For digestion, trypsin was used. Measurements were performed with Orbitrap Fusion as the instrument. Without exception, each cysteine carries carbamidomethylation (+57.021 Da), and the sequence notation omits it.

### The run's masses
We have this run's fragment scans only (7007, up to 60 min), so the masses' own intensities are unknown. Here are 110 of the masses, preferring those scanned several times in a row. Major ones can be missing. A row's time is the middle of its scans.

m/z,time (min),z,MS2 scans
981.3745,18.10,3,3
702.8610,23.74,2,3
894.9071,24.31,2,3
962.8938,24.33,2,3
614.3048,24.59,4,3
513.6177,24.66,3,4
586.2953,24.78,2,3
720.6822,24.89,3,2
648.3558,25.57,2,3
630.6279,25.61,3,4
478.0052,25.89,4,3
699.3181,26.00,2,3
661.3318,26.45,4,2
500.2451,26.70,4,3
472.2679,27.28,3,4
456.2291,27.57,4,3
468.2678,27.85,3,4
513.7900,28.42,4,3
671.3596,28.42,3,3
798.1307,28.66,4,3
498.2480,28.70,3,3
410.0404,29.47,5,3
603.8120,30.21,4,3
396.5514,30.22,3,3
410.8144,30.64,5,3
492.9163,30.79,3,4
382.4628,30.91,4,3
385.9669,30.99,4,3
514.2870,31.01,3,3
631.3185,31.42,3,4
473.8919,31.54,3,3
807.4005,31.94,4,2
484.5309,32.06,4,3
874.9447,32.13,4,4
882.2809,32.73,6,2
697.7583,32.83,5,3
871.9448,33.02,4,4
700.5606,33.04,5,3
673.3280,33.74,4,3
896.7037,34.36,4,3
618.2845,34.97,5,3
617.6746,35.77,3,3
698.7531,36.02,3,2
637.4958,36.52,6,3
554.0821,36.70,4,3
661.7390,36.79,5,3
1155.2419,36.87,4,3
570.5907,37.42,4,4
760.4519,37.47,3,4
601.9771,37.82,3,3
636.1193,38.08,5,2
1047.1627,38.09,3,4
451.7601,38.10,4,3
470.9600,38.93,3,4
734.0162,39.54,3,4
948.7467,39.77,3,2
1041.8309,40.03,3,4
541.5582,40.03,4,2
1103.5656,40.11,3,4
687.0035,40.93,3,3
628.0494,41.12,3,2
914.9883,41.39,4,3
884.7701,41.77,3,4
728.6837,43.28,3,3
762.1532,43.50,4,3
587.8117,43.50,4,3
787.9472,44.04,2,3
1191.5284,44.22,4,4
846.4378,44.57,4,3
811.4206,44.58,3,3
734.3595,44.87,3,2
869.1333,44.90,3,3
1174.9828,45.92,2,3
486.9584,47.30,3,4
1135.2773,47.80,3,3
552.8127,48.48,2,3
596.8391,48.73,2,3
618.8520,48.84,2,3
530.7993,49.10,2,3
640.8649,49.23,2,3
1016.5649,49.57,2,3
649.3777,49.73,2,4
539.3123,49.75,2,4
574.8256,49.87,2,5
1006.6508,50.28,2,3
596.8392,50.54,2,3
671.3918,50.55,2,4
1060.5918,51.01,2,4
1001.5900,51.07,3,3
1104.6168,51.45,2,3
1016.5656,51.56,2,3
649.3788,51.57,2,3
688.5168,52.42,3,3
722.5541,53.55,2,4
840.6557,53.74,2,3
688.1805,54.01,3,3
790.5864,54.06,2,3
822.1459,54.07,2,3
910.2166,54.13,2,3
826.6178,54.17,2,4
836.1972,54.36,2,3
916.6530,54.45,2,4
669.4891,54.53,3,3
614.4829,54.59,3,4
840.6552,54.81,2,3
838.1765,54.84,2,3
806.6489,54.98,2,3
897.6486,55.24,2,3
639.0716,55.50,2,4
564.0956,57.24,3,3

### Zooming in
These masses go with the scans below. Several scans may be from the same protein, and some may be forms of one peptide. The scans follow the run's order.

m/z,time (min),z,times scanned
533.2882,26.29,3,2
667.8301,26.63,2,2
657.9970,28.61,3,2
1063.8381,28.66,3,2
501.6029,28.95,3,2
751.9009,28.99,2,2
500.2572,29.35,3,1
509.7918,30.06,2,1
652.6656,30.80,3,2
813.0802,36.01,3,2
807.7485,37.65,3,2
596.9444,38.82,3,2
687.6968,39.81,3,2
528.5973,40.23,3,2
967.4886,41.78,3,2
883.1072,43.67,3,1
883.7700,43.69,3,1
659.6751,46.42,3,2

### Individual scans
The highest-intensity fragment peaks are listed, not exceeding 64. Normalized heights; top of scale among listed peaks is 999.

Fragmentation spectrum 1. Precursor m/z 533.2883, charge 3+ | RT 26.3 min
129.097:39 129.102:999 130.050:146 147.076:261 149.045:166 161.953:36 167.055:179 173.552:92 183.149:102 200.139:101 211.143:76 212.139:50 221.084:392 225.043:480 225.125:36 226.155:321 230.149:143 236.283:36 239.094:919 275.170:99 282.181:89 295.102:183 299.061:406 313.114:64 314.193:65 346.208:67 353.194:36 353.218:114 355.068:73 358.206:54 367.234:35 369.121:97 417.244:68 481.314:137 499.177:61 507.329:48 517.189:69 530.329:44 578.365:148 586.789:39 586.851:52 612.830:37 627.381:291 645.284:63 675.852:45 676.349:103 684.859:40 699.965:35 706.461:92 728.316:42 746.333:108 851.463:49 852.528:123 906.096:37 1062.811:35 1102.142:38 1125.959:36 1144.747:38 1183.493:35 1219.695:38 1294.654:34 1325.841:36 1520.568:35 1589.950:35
Match: TKQDSGEPKPLAAKQ (prob. 99%)
Explained peaks:
627.381 y6
147.076 y1
578.365 internal PKPLAA
130.050 y1-NH3
230.149 b2
481.314 internal PLAAK
852.528 y8
353.218 internal PLAA
746.333 b7
676.349 y13-NH3 2+
275.170 y2
282.181 internal PLA
417.244 y4
346.208 y3
314.193 y6 2+
358.206 b3
212.139 b2-H2O
507.329 internal PKPLA
675.852 y13-H2O 2+
530.329 y5
728.316 b7-H2O
684.859 y13 2+

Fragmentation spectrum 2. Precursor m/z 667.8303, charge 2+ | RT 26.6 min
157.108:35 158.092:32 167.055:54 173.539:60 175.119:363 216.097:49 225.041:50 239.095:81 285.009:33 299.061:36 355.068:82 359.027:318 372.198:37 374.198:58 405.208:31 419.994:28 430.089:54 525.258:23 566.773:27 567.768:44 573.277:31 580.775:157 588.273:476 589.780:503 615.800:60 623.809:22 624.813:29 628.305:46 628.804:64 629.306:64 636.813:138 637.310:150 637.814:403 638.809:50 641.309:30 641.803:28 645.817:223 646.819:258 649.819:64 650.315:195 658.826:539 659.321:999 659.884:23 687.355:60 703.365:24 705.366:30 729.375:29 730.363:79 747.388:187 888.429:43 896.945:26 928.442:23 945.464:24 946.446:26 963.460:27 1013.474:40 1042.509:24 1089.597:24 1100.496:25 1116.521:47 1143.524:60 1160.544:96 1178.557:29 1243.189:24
Match: SQRTDWRTER (prob. 95%)
Explained peaks:
659.321 prec-NH3 2+
658.826 prec-H2O 2+
588.273 b5
175.119 y1
747.388 y5
580.775 b9 2+
1160.544 b9
730.363 y5-NH3
615.800 y9-NH3 2+
1143.524 b9-NH3
374.198 y5 2+
216.097 b2
372.198 b3
157.108 y1-H2O
158.092 y1-NH3
405.208 y3
573.277 internal WRTE
729.375 y5-H2O
963.460 y7

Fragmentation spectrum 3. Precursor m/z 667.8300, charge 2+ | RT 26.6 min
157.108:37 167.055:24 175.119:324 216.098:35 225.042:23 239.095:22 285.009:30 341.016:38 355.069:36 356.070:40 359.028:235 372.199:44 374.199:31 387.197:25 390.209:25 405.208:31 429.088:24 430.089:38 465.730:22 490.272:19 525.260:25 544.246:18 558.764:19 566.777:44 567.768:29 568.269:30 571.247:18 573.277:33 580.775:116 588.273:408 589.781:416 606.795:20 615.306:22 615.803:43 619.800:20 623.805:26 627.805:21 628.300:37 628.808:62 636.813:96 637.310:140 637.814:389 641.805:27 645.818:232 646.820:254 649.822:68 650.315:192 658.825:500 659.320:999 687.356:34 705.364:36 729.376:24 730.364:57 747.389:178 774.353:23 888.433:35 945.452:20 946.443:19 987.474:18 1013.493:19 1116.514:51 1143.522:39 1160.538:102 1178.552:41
The same precursor as scan 2 and at about the same time. Recurring here: scan 2's b3, b5, b9, b9 2+, y1, y3, y5 and y5 2+.
Match: SQRTDWRTER (prob. 99%)
Explained peaks:
659.320 prec-NH3 2+
658.825 prec-H2O 2+
588.273 b5
175.119 y1
747.389 y5
580.775 b9 2+
1160.538 b9
730.364 y5-NH3
372.199 b3
615.803 y9-NH3 2+
1143.522 b9-NH3
157.108 y1-H2O
216.098 b2
573.277 internal WRTE
405.208 y3
374.199 y5 2+
387.197 y3-H2O
729.376 y5-H2O
774.353 b6
465.730 b7 2+
615.306 y9-H2O 2+
945.452 y7-H2O
1013.493 b8-H2O
946.443 y7-NH3
571.247 b5-NH3

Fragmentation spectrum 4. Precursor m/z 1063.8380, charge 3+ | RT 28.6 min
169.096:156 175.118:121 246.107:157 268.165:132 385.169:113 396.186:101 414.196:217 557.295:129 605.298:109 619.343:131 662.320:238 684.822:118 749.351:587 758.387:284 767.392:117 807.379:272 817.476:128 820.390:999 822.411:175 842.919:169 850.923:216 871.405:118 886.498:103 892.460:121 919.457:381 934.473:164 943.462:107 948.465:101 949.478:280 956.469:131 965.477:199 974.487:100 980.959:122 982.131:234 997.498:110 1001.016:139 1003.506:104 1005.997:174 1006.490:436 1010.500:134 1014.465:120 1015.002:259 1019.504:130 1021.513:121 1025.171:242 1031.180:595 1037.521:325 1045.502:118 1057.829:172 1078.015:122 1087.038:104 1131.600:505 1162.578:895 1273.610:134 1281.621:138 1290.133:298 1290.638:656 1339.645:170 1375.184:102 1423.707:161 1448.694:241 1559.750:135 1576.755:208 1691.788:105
Match: SGTPAVGAHRKS(ph)PTADQGTQVGSVASGSSQQR (prob. 85%)
Explained peaks:
820.390 y8
1162.578 y12
1290.638 y13
1031.180 prec-H3PO4 3+
749.351 y7
1131.600 b12-H3PO4
1006.490 y10
919.457 y9
1290.133 y26-H3PO4 2+
758.387 b16-H3PO4 2+
807.379 b16 2+
1015.002 b21-H3PO4 2+
1448.694 y15
662.320 y6
982.131 y29 3+
414.196 b5
850.923 b18-H3PO4 2+
1576.755 y16
965.477 b20-H3PO4 2+
822.411 b17-H3PO4 2+
1057.829 prec-H2O 3+
934.473 b10
1423.707 y29-H3PO4 2+
246.107 b3
169.096 internal PA
1559.750 y16-NH3
1273.610 y13-NH3
268.165 internal PAV
980.959 y20 2+
175.118 y1
1014.465 b20 2+
1045.502 y11-H2O
871.405 b17 2+
385.169 internal PTAD
605.298 y5
1691.788 y17
1087.038 b23-H3PO4 2+
1375.184 y28-H3PO4 2+
396.186 b5-H2O

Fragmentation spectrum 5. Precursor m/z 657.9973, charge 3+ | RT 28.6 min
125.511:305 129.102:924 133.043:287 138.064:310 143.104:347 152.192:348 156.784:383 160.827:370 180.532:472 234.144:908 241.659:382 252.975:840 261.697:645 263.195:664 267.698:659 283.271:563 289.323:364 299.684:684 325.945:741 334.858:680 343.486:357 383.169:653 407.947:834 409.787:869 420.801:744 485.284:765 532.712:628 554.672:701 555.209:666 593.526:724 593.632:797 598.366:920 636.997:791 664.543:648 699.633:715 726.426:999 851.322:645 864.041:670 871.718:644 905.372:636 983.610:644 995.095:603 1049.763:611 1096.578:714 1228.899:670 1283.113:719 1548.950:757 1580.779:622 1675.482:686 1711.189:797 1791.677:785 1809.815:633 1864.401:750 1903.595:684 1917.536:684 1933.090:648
Match: RTQVIQM(ox)ESEKGSTFSK (prob. 90%)
Explained peaks:
726.426 b6
129.102 y1-H2O
598.366 b5
234.144 y2
485.284 b4
299.684 b5 2+

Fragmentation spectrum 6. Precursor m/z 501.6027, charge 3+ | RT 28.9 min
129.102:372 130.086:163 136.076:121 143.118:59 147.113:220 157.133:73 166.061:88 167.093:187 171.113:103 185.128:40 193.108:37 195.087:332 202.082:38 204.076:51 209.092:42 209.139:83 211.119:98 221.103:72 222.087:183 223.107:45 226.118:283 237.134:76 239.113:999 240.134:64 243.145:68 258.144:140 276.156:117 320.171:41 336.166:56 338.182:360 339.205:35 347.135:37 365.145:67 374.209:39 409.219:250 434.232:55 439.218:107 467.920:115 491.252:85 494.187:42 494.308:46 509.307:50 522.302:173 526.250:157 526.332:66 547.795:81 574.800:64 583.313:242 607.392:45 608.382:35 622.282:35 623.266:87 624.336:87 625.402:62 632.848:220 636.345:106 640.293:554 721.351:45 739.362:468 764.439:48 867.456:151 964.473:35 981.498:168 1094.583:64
Match: THVALNKVNSYEK (prob. 99%)
Explained peaks:
239.113 b2
640.293 y5
739.362 y6
129.102 y1-H2O
338.182 b3
409.219 b4
583.313 y10 2+
147.113 y1
632.848 y11 2+
522.302 b5
981.498 y8
130.086 y1-NH3
526.250 y4
867.456 y7
258.144 y2-H2O
136.076 immonium Y
276.156 y2
467.920 y12 3+
439.218 y3
636.345 b6
171.113 internal VA
211.119 a2
623.266 y5-NH3
624.336 y11-NH3 2+
491.252 y8 2+
209.139 internal HV-CO
547.795 y9 2+
237.134 internal HV
157.133 internal AL-CO
221.103 b2-H2O
243.145 internal NK
365.145 internal NSY
1094.583 y9
574.800 y10-NH3 2+
143.118 internal VA-CO
434.232 y7 2+
764.439 b7
494.308 a5
721.351 y6-H2O
494.187 internal NSYE
320.171 b3-H2O
185.128 internal AL
374.209 b7-NH3 2+
202.082 internal NS
347.135 internal NSY-H2O
964.473 y8-NH3
622.282 y5-H2O

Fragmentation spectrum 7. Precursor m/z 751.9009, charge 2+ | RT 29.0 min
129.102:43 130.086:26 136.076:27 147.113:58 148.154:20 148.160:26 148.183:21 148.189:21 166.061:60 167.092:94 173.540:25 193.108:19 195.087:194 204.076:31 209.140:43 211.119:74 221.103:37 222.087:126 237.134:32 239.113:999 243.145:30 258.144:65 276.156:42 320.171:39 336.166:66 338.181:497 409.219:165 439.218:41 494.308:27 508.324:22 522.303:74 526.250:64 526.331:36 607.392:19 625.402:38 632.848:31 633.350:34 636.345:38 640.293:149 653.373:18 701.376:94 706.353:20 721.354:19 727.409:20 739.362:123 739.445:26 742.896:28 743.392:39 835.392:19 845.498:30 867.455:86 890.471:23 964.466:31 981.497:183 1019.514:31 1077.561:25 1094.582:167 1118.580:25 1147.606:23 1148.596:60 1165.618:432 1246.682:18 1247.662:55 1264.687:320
The same neutral mass as scan 6, at another charge and at about the same time. Shared peaks include scan 6's y3, y4, y5, y6, y7, y8, y9 and y11 2+.
Match: THVALNKVNSYEK (prob. 99%)
Explained peaks:
239.113 b2
338.181 b3
1165.618 y10
1264.687 y11
981.497 y8
1094.582 y9
409.219 b4
640.293 y5
739.362 y6
701.376 y12 2+
867.455 y7
211.119 a2
522.303 b5
258.144 y2-H2O
526.250 y4
1148.596 y10-NH3
147.113 y1
1247.662 y11-NH3
209.140 internal HV-CO
129.102 y1-H2O
276.156 y2
439.218 y3
743.392 prec-NH3 2+
320.171 b3-H2O
636.345 b6
221.103 b2-H2O
633.350 y11 2+ isotope
237.134 internal HV
964.466 y8-NH3
632.848 y11 2+
845.498 b8-H2O
243.145 internal NK
742.896 prec-H2O 2+
494.308 a5
136.076 immonium Y
130.086 y1-NH3
1077.561 y9-NH3
1147.606 y10-H2O
721.354 y6-H2O
1246.682 y11-H2O

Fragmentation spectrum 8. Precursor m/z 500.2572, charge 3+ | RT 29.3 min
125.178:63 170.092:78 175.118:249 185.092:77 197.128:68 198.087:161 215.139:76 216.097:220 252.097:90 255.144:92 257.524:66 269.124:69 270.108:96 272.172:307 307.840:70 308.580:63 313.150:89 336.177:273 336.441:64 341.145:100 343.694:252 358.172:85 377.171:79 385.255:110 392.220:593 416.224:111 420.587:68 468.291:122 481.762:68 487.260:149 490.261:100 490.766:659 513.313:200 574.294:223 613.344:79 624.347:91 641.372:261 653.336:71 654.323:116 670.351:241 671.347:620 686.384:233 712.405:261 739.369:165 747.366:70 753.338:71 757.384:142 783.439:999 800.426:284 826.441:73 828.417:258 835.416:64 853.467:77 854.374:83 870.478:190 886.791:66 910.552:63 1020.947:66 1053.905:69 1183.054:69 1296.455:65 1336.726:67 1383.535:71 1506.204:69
Match: RTPLSDSAPSAGPSR (prob. 95%)
Explained peaks:
671.347 y7
800.426 a8
336.177 y7 2+
828.417 b8
175.118 y1
670.351 b6
574.294 y6
216.097 internal SAG
739.369 b7-H2O
198.087 internal SAG-H2O
487.260 y5
757.384 b7
468.291 b4
654.323 y7-NH3
416.224 y4
313.150 internal PSAG

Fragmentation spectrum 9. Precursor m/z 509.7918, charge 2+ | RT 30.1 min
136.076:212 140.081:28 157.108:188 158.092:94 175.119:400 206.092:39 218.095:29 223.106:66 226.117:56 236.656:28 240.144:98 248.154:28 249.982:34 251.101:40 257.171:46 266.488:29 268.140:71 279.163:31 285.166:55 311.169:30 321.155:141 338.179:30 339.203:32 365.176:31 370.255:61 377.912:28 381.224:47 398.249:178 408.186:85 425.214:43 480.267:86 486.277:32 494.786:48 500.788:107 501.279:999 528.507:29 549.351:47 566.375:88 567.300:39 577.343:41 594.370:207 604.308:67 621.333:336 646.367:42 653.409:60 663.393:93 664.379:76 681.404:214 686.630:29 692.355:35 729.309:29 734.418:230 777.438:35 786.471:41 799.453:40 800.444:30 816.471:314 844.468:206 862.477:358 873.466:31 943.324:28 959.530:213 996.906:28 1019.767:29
Match: RQLPVSYR (prob. 99%)
Explained peaks:
501.279 prec-NH3 2+
175.119 y1
862.477 y7
621.333 y5
816.471 a7
734.418 y6
681.404 b6
136.076 immonium Y
594.370 b5
844.468 b7
157.108 y1-H2O
398.249 b3
321.155 y2-NH3
500.788 prec-H2O 2+
158.092 y1-NH3
663.393 b6-H2O
566.375 a5
408.186 y3-NH3
664.379 b6-NH3
268.140 b2-NH3
604.308 y5-NH3
223.106 internal SY-CO
370.255 a3
653.409 a6
285.166 b2
381.224 b3-NH3
257.171 a2
425.214 y3
577.343 b5-NH3
251.101 internal SY
339.203 internal QLP
311.169 y5 2+
338.179 y2
248.154 b4 2+

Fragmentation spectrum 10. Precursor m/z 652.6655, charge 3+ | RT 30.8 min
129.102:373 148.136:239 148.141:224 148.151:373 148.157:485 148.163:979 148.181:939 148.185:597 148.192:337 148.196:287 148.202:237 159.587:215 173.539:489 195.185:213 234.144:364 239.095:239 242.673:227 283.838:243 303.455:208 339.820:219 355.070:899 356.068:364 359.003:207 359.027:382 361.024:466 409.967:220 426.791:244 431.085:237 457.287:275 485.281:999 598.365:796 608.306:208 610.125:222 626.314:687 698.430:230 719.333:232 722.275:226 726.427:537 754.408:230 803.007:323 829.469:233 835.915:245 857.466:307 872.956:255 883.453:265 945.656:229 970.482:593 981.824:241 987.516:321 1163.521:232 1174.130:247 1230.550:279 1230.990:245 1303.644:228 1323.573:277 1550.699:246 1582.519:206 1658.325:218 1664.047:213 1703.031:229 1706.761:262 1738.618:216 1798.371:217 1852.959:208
Relative to scan 5, the neutral mass is about 16.00 Da lighter. The peaks in common include scan 5's b4, b5, b6 and y2.
Match: RTQVIQMESEKGSTFSK (prob. 99%)
Explained peaks:
485.281 b4
598.365 b5
626.314 y6
970.482 y9
726.427 b6
129.102 y1-H2O
234.144 y2
857.466 b7
457.287 a4
883.453 y8
829.469 a7
698.430 a6
754.408 y7
608.306 y6-H2O

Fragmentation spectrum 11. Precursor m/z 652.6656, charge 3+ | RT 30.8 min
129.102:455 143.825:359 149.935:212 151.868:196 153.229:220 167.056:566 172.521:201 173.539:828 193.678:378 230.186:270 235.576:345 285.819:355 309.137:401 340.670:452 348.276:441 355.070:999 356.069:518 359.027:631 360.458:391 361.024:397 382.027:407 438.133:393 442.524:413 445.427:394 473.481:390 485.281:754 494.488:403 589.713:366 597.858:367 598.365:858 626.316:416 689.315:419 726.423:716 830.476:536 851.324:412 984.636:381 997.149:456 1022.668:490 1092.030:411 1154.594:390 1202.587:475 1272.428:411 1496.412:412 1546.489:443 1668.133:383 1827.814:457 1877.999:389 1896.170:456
Same precursor as scan 10 and at about the same time. The peaks in common include scan 10's b4, b5, b6 and y6.
Match: RTQVIQMESEKGSTFSK (prob. 90%)
Explained peaks:
598.365 b5
485.281 b4
726.423 b6
1202.587 b10
129.102 y1-H2O
626.316 y6

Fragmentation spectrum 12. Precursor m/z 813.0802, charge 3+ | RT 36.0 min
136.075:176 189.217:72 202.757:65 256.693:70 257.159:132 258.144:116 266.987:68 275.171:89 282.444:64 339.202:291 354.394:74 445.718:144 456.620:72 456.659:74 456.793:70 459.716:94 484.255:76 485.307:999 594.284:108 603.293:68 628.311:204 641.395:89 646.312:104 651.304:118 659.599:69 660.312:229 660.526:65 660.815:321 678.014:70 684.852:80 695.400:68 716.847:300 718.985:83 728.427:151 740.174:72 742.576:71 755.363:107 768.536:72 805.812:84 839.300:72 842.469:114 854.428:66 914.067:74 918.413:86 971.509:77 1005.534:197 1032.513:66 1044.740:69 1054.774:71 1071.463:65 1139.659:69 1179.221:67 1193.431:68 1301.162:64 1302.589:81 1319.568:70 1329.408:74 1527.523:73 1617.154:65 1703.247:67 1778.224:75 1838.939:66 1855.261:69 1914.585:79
Match: SNM(ox)IRHYLSSNLYNSGVPLQK (prob. 99%)
Explained peaks:
485.307 y4
660.815 b11 2+ isotope
716.847 b12 2+
339.202 internal PLQ
660.312 b11 2+
1005.534 y9
136.075 immonium Y
728.427 y7
257.159 y2-H2O
651.304 b11-H2O 2+
258.144 y2-NH3
842.469 y8
594.284 b10-H2O 2+
755.363 b6
459.716 b7 2+
275.171 y2
641.395 y6
918.413 b7
1302.589 b11-NH3
603.293 b10 2+
854.428 b7-CH4SO

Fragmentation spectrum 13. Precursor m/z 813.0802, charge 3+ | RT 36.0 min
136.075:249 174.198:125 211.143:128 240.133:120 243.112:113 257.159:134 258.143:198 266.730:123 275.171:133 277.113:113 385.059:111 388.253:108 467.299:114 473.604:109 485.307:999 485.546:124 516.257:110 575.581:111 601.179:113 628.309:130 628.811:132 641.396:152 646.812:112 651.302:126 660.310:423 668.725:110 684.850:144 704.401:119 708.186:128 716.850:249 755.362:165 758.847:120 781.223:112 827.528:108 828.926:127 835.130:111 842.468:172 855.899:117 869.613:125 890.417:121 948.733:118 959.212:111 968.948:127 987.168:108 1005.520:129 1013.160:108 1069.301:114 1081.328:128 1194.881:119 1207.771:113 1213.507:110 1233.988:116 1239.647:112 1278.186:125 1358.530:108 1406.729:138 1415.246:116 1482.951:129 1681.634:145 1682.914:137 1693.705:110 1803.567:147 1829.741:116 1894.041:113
The same precursor as scan 12 and at about the same time. Recurring here: scan 12's b6, b11 2+, b12 2+, y2, y4, y6 and y8.
Match: SNM(ox)IRHYLSSNLYNSGVPLQK (prob. 90%)
Explained peaks:
485.307 y4
660.310 b11 2+
716.850 b12 2+
136.075 immonium Y
258.143 y2-NH3
842.468 y8
755.362 b6
641.396 y6
1406.729 y13
257.159 y2-H2O
275.171 y2
651.302 b11-H2O 2+
890.417 b15-NH3 2+
467.299 y4-H2O
516.257 b8 2+
388.253 y3

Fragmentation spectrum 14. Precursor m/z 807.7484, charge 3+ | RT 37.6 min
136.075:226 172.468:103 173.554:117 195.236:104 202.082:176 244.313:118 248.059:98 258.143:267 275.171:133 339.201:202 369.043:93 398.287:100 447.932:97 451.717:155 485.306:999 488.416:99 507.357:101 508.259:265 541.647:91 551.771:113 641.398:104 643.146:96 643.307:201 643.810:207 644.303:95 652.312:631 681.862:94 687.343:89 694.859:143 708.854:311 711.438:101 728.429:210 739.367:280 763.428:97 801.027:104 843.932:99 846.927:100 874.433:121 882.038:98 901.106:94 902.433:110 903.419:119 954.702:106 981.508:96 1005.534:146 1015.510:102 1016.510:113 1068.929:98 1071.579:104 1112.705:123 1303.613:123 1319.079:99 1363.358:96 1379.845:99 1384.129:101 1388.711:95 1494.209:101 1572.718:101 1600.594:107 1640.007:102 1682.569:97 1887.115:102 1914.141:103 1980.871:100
Against scan 12, the neutral mass is about 16.00 Da lighter. The peaks in common include scan 12's y2, y4, y6, y7 and y9. Moved by the same mass, divided by the ion's charge: scan 12's b6 to 739.367, b7 to 902.433, b7 2+ to 451.717, b11 2+ to 652.312, b12 2+ to 708.854.
Match: SNMIRHYLSSNLYNSGVPLQK (prob. 99%)
Explained peaks:
485.306 y4
652.312 b11 2+
708.854 b12 2+
739.367 b6
258.143 y2-NH3
508.259 b8 2+
136.075 immonium Y
728.429 y7
643.810 b11-H2O 2+ isotope
339.201 internal PLQ
643.307 b11-H2O 2+
202.082 b2
451.717 b7 2+
1005.534 y9
694.859 y13-H2O 2+
275.171 y2
1303.613 b11
874.433 a7
1016.510 b8 isotope
551.771 b9 2+
902.433 b7
641.398 y6
1015.510 b8
1388.711 y13-H2O

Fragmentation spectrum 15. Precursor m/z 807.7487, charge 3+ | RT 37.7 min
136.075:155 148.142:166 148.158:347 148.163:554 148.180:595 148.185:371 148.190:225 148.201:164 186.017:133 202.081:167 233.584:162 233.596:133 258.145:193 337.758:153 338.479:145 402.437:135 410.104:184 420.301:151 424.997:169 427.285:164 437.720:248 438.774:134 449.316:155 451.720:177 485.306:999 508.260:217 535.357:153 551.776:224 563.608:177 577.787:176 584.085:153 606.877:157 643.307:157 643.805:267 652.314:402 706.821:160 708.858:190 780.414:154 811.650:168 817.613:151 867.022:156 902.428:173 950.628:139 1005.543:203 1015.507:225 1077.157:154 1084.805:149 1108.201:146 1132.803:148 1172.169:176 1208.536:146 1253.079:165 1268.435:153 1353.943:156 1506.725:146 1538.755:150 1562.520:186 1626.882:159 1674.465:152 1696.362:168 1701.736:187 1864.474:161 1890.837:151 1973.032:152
Same precursor as scan 14 and at about the same time. Shared peaks include that scan's b7 2+, b8, b8 2+, b9 2+, b11 2+, b12 2+, y4 and y9.
Match: SNMIRHYLSSNLYNSGVPLQK (prob. 90%)
Explained peaks:
485.306 y4
652.314 b11 2+
643.805 b11-NH3 2+
1015.507 b8
551.776 b9 2+
508.260 b8 2+
1005.543 y9
258.145 y2-NH3
708.858 b12 2+
451.720 b7 2+
902.428 b7
202.081 b2
643.307 b11-H2O 2+
136.075 immonium Y

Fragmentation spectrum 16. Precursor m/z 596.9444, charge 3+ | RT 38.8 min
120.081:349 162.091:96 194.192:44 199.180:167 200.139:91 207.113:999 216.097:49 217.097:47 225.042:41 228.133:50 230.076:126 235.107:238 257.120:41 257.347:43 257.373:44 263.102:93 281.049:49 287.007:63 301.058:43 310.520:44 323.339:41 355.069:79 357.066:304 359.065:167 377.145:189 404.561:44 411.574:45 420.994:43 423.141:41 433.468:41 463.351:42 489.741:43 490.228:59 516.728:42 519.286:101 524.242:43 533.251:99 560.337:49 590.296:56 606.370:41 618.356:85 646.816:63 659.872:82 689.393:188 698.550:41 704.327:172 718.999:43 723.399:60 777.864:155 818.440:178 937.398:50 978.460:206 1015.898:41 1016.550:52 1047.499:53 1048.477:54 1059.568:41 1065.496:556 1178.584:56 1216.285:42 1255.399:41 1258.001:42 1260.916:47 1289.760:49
Match: SFFDNISCEAVERSK (prob. 99%)
Explained peaks:
207.113 a2
1065.496 y9
120.081 immonium F
235.107 b2
978.460 y8
377.145 internal FDN
689.393 y6
818.440 y7
704.327 y12 2+
777.864 y13 2+
230.076 internal DN
519.286 y4
533.251 y9 2+
263.102 internal FD
200.139 internal NI-CO
618.356 y5
646.816 y11 2+
490.228 internal FDNI
1178.584 y10
1048.477 y9-NH3
1047.499 y9-H2O
228.133 internal NI
217.097 b2-H2O
489.741 y8 2+
524.242 y9-H2O 2+

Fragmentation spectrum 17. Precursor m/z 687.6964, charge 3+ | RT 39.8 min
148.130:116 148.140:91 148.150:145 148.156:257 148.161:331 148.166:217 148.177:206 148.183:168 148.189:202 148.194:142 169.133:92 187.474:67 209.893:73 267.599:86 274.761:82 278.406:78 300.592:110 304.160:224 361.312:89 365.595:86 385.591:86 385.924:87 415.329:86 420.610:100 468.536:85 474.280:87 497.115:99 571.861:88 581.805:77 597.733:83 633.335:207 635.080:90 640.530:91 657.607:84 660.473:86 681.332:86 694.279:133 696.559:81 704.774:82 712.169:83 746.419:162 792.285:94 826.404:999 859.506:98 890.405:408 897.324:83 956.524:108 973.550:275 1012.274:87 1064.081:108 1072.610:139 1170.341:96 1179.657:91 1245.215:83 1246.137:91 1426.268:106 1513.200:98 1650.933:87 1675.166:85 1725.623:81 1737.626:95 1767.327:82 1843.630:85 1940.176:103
Match: KNINYILNVVPVM(ox)QDER (prob. 99%)
Explained peaks:
826.404 y7-CH4SO
890.405 y7
973.550 b8
304.160 y2
633.335 b5
746.419 b6
1072.610 b9
694.279 y5
956.524 b8-NH3
859.506 b7

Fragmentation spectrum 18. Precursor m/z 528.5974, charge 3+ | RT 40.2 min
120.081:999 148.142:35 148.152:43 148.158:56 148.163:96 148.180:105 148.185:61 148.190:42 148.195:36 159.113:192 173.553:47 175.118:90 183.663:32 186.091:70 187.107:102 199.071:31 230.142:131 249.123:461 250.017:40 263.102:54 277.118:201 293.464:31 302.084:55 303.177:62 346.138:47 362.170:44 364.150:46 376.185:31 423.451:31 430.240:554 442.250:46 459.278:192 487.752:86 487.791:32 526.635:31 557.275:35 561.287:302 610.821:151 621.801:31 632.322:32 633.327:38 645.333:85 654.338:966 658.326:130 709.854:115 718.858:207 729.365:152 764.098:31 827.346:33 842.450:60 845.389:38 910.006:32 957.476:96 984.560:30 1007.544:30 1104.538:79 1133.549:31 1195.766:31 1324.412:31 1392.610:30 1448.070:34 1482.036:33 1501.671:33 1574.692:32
Match: FESVFDLATDRQR (prob. 99%)
Explained peaks:
120.081 immonium F
654.338 y11 2+
430.240 y7 2+
249.123 a2
561.287 y9 2+
718.858 y12 2+
277.118 b2
459.278 y3
159.113 internal SV-CO
729.365 y6-NH3
610.821 y10 2+
230.142 y3 2+
658.326 y5-NH3
709.854 y12-H2O 2+
187.107 internal SV
957.476 y8-NH3
175.118 y1
487.752 y8 2+
645.333 y11-H2O 2+
1104.538 y9-NH3
303.177 y2
842.450 y7-NH3
263.102 internal FD
346.138 b3-H2O
442.250 y3-NH3
364.150 b3
362.170 internal VFD
557.275 y4-NH3
376.185 internal FDL

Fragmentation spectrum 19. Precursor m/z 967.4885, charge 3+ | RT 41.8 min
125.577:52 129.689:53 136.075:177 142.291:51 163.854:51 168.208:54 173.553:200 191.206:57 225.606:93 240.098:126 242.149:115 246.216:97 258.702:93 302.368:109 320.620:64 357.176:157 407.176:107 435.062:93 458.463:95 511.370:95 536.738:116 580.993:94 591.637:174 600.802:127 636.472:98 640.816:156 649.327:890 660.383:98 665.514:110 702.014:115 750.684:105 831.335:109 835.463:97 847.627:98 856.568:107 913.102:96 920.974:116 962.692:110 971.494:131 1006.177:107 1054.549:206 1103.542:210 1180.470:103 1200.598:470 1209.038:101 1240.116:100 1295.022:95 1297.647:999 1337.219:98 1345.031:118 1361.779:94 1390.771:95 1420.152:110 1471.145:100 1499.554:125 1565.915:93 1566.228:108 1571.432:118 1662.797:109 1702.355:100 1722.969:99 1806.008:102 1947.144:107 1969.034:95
Match: ISLQQQIQDIYCLPPSNENQEKVR (prob. 60%)
Explained peaks:
1297.647 y11
649.327 y11 2+
1200.598 y10
1103.542 y9
1054.549 b9
136.075 immonium Y
357.176 internal IQD
640.816 y11-NH3 2+
600.802 y10 2+

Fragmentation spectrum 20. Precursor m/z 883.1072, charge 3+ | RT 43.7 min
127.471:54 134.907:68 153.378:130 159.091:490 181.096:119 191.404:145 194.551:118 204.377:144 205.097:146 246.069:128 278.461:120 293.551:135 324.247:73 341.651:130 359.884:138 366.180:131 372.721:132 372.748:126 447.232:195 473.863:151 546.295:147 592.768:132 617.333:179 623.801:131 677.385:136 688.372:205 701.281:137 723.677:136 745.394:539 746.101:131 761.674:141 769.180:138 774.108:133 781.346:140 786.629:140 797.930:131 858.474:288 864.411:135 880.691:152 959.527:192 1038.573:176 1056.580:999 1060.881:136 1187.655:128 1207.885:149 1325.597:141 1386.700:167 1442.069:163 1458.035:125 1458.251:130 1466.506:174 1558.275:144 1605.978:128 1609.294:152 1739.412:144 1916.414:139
Match: INQKASDFTDIGDWPTLGAAVSGGAR (prob. 90%)
Explained peaks:
1056.580 y12
745.394 y9
159.091 immonium W
858.474 y10
688.372 y8
447.232 y5
959.527 y11
617.333 y7
1038.573 y12-H2O
546.295 y6

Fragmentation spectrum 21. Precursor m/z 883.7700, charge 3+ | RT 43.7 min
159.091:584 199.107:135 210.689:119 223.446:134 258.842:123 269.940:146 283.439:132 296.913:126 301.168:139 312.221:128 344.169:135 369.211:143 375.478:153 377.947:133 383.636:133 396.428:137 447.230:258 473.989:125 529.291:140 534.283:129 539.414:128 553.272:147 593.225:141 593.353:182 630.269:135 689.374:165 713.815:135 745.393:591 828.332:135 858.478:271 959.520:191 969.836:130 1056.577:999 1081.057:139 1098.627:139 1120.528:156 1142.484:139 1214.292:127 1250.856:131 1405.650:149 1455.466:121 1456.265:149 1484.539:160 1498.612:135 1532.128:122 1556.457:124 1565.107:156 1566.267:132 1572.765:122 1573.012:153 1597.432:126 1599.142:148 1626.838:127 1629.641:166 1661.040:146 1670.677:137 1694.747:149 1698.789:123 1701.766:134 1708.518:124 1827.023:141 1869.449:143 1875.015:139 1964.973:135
Match: INQKASDFTDIGDWPTLGAAVSGGAR at M+2 (prob. 60%) / IN(deam)QKASDFTDIGDWPTLGAAVSGGAR at M+1 (prob. 25%)
Explained peaks for the first candidate:
1056.577 y12
745.393 y9
159.091 immonium W
858.478 y10
447.230 y5
959.520 y11
1120.528 b10
1405.650 b13
369.211 internal PTLG

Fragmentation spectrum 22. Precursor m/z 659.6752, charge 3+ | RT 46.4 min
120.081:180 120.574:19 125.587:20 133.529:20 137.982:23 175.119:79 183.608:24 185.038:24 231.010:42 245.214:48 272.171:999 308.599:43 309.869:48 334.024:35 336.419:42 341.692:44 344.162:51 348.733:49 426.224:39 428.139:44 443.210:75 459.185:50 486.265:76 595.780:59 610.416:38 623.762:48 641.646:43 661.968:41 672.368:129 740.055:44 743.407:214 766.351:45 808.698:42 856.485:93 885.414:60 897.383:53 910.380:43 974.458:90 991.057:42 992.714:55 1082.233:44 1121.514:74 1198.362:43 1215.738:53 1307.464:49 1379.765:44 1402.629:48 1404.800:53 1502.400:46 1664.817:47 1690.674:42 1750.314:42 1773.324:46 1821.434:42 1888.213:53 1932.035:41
Match: TGNPVM(ox)STVAFLASVVDPR (prob. 90%)
Explained peaks:
272.171 y2
743.407 y7
120.081 immonium F
672.368 y6
856.485 y8
974.458 b10
175.119 y1
486.265 y4
1121.514 b11
885.414 b9-H2O
344.162 internal PVM(ox)

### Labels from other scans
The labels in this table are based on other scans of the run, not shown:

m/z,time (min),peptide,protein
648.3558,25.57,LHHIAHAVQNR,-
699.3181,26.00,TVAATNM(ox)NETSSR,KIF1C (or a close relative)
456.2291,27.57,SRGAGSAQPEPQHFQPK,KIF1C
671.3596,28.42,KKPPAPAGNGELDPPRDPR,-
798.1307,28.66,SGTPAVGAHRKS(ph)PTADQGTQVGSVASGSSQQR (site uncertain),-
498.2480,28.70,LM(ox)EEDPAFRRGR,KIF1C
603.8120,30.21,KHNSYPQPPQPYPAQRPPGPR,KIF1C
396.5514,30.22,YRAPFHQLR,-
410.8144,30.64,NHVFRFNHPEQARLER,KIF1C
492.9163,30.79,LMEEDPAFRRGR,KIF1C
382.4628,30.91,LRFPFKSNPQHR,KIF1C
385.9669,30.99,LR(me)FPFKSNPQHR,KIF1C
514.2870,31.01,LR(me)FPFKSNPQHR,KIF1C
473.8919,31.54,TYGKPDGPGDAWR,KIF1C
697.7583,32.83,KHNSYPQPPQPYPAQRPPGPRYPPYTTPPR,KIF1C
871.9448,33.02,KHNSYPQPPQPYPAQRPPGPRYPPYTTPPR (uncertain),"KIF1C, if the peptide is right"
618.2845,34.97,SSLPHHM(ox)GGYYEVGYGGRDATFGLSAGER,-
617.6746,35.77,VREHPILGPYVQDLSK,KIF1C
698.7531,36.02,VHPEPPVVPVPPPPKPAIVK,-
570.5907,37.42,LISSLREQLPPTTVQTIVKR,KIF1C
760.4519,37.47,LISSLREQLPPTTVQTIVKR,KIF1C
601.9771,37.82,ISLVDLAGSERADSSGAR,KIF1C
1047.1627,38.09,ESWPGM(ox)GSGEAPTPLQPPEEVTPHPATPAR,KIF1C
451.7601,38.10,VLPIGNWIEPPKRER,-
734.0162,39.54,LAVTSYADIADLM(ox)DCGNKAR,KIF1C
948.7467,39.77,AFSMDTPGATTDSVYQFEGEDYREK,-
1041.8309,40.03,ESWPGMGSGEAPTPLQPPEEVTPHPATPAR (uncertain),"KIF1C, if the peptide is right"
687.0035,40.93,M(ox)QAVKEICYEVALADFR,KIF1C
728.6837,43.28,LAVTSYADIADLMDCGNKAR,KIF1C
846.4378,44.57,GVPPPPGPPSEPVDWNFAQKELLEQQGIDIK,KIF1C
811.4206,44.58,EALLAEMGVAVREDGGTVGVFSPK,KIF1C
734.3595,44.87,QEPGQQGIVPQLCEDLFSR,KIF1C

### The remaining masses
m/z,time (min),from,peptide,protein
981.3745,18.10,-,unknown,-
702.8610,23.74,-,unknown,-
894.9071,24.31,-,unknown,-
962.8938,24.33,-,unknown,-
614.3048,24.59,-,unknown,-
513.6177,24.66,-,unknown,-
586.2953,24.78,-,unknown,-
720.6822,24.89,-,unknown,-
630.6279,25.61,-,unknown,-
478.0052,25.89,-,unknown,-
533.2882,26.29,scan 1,TKQDSGEPKPLAAKQ,-
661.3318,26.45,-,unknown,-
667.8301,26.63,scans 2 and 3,SQRTDWRTER,-
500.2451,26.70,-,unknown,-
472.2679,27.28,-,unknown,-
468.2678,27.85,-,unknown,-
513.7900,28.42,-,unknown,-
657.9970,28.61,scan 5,RTQVIQM(ox)ESEKGSTFSK,-
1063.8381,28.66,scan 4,SGTPAVGAHRKS(ph)PTADQGTQVGSVASGSSQQR,-
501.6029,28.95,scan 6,THVALNKVNSYEK,-
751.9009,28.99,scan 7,THVALNKVNSYEK,-
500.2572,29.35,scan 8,RTPLSDSAPSAGPSR,-
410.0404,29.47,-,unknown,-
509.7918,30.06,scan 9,RQLPVSYR,-
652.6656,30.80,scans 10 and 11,RTQVIQMESEKGSTFSK,-
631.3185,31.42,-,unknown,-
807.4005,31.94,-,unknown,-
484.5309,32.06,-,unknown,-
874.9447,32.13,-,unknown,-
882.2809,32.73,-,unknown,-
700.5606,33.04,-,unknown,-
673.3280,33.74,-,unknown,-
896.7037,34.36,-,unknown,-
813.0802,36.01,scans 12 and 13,SNM(ox)IRHYLSSNLYNSGVPLQK,-
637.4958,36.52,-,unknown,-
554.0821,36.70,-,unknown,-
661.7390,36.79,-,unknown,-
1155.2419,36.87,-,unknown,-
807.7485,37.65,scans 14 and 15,SNMIRHYLSSNLYNSGVPLQK,-
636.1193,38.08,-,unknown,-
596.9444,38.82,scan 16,SFFDNISCEAVERSK,-
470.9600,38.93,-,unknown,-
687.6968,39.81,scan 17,KNINYILNVVPVM(ox)QDER,-
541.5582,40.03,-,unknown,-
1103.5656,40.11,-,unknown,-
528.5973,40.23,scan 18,FESVFDLATDRQR,-
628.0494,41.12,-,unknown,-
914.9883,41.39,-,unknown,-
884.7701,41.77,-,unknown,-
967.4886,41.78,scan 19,ISLQQQIQDIYCLPPSNENQEKVR (uncertain),-
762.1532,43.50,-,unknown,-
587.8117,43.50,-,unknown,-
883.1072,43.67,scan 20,INQKASDFTDIGDWPTLGAAVSGGAR,-
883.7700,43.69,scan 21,INQKASDFTDIGDWPTLGAAVSGGAR at M+2 (uncertain),-
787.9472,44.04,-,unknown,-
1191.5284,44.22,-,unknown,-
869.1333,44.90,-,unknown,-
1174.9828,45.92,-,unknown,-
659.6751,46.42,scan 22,TGNPVM(ox)STVAFLASVVDPR,-
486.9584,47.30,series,"likely a PEG-type polymer or detergent, one of a series with steps of C2H4O",-
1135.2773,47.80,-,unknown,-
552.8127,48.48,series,"likely a PEG-type polymer or detergent, one of a series with steps of C2H4O",-
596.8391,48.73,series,"likely a PEG-type polymer or detergent, one of a series with steps of C2H4O",-
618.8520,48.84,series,"likely a PEG-type polymer or detergent, one of a series with steps of C2H4O",-
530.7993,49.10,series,"likely a PEG-type polymer or detergent, one of a series with steps of C2H4O",-
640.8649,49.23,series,"likely a PEG-type polymer or detergent, one of a series with steps of C2H4O",-
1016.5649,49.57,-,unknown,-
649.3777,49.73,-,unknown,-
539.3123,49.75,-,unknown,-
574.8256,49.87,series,"likely a PEG-type polymer or detergent, one of a series with steps of C2H4O",-
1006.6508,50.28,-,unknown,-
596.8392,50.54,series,"likely a PEG-type polymer or detergent, one of a series with steps of C2H4O",-
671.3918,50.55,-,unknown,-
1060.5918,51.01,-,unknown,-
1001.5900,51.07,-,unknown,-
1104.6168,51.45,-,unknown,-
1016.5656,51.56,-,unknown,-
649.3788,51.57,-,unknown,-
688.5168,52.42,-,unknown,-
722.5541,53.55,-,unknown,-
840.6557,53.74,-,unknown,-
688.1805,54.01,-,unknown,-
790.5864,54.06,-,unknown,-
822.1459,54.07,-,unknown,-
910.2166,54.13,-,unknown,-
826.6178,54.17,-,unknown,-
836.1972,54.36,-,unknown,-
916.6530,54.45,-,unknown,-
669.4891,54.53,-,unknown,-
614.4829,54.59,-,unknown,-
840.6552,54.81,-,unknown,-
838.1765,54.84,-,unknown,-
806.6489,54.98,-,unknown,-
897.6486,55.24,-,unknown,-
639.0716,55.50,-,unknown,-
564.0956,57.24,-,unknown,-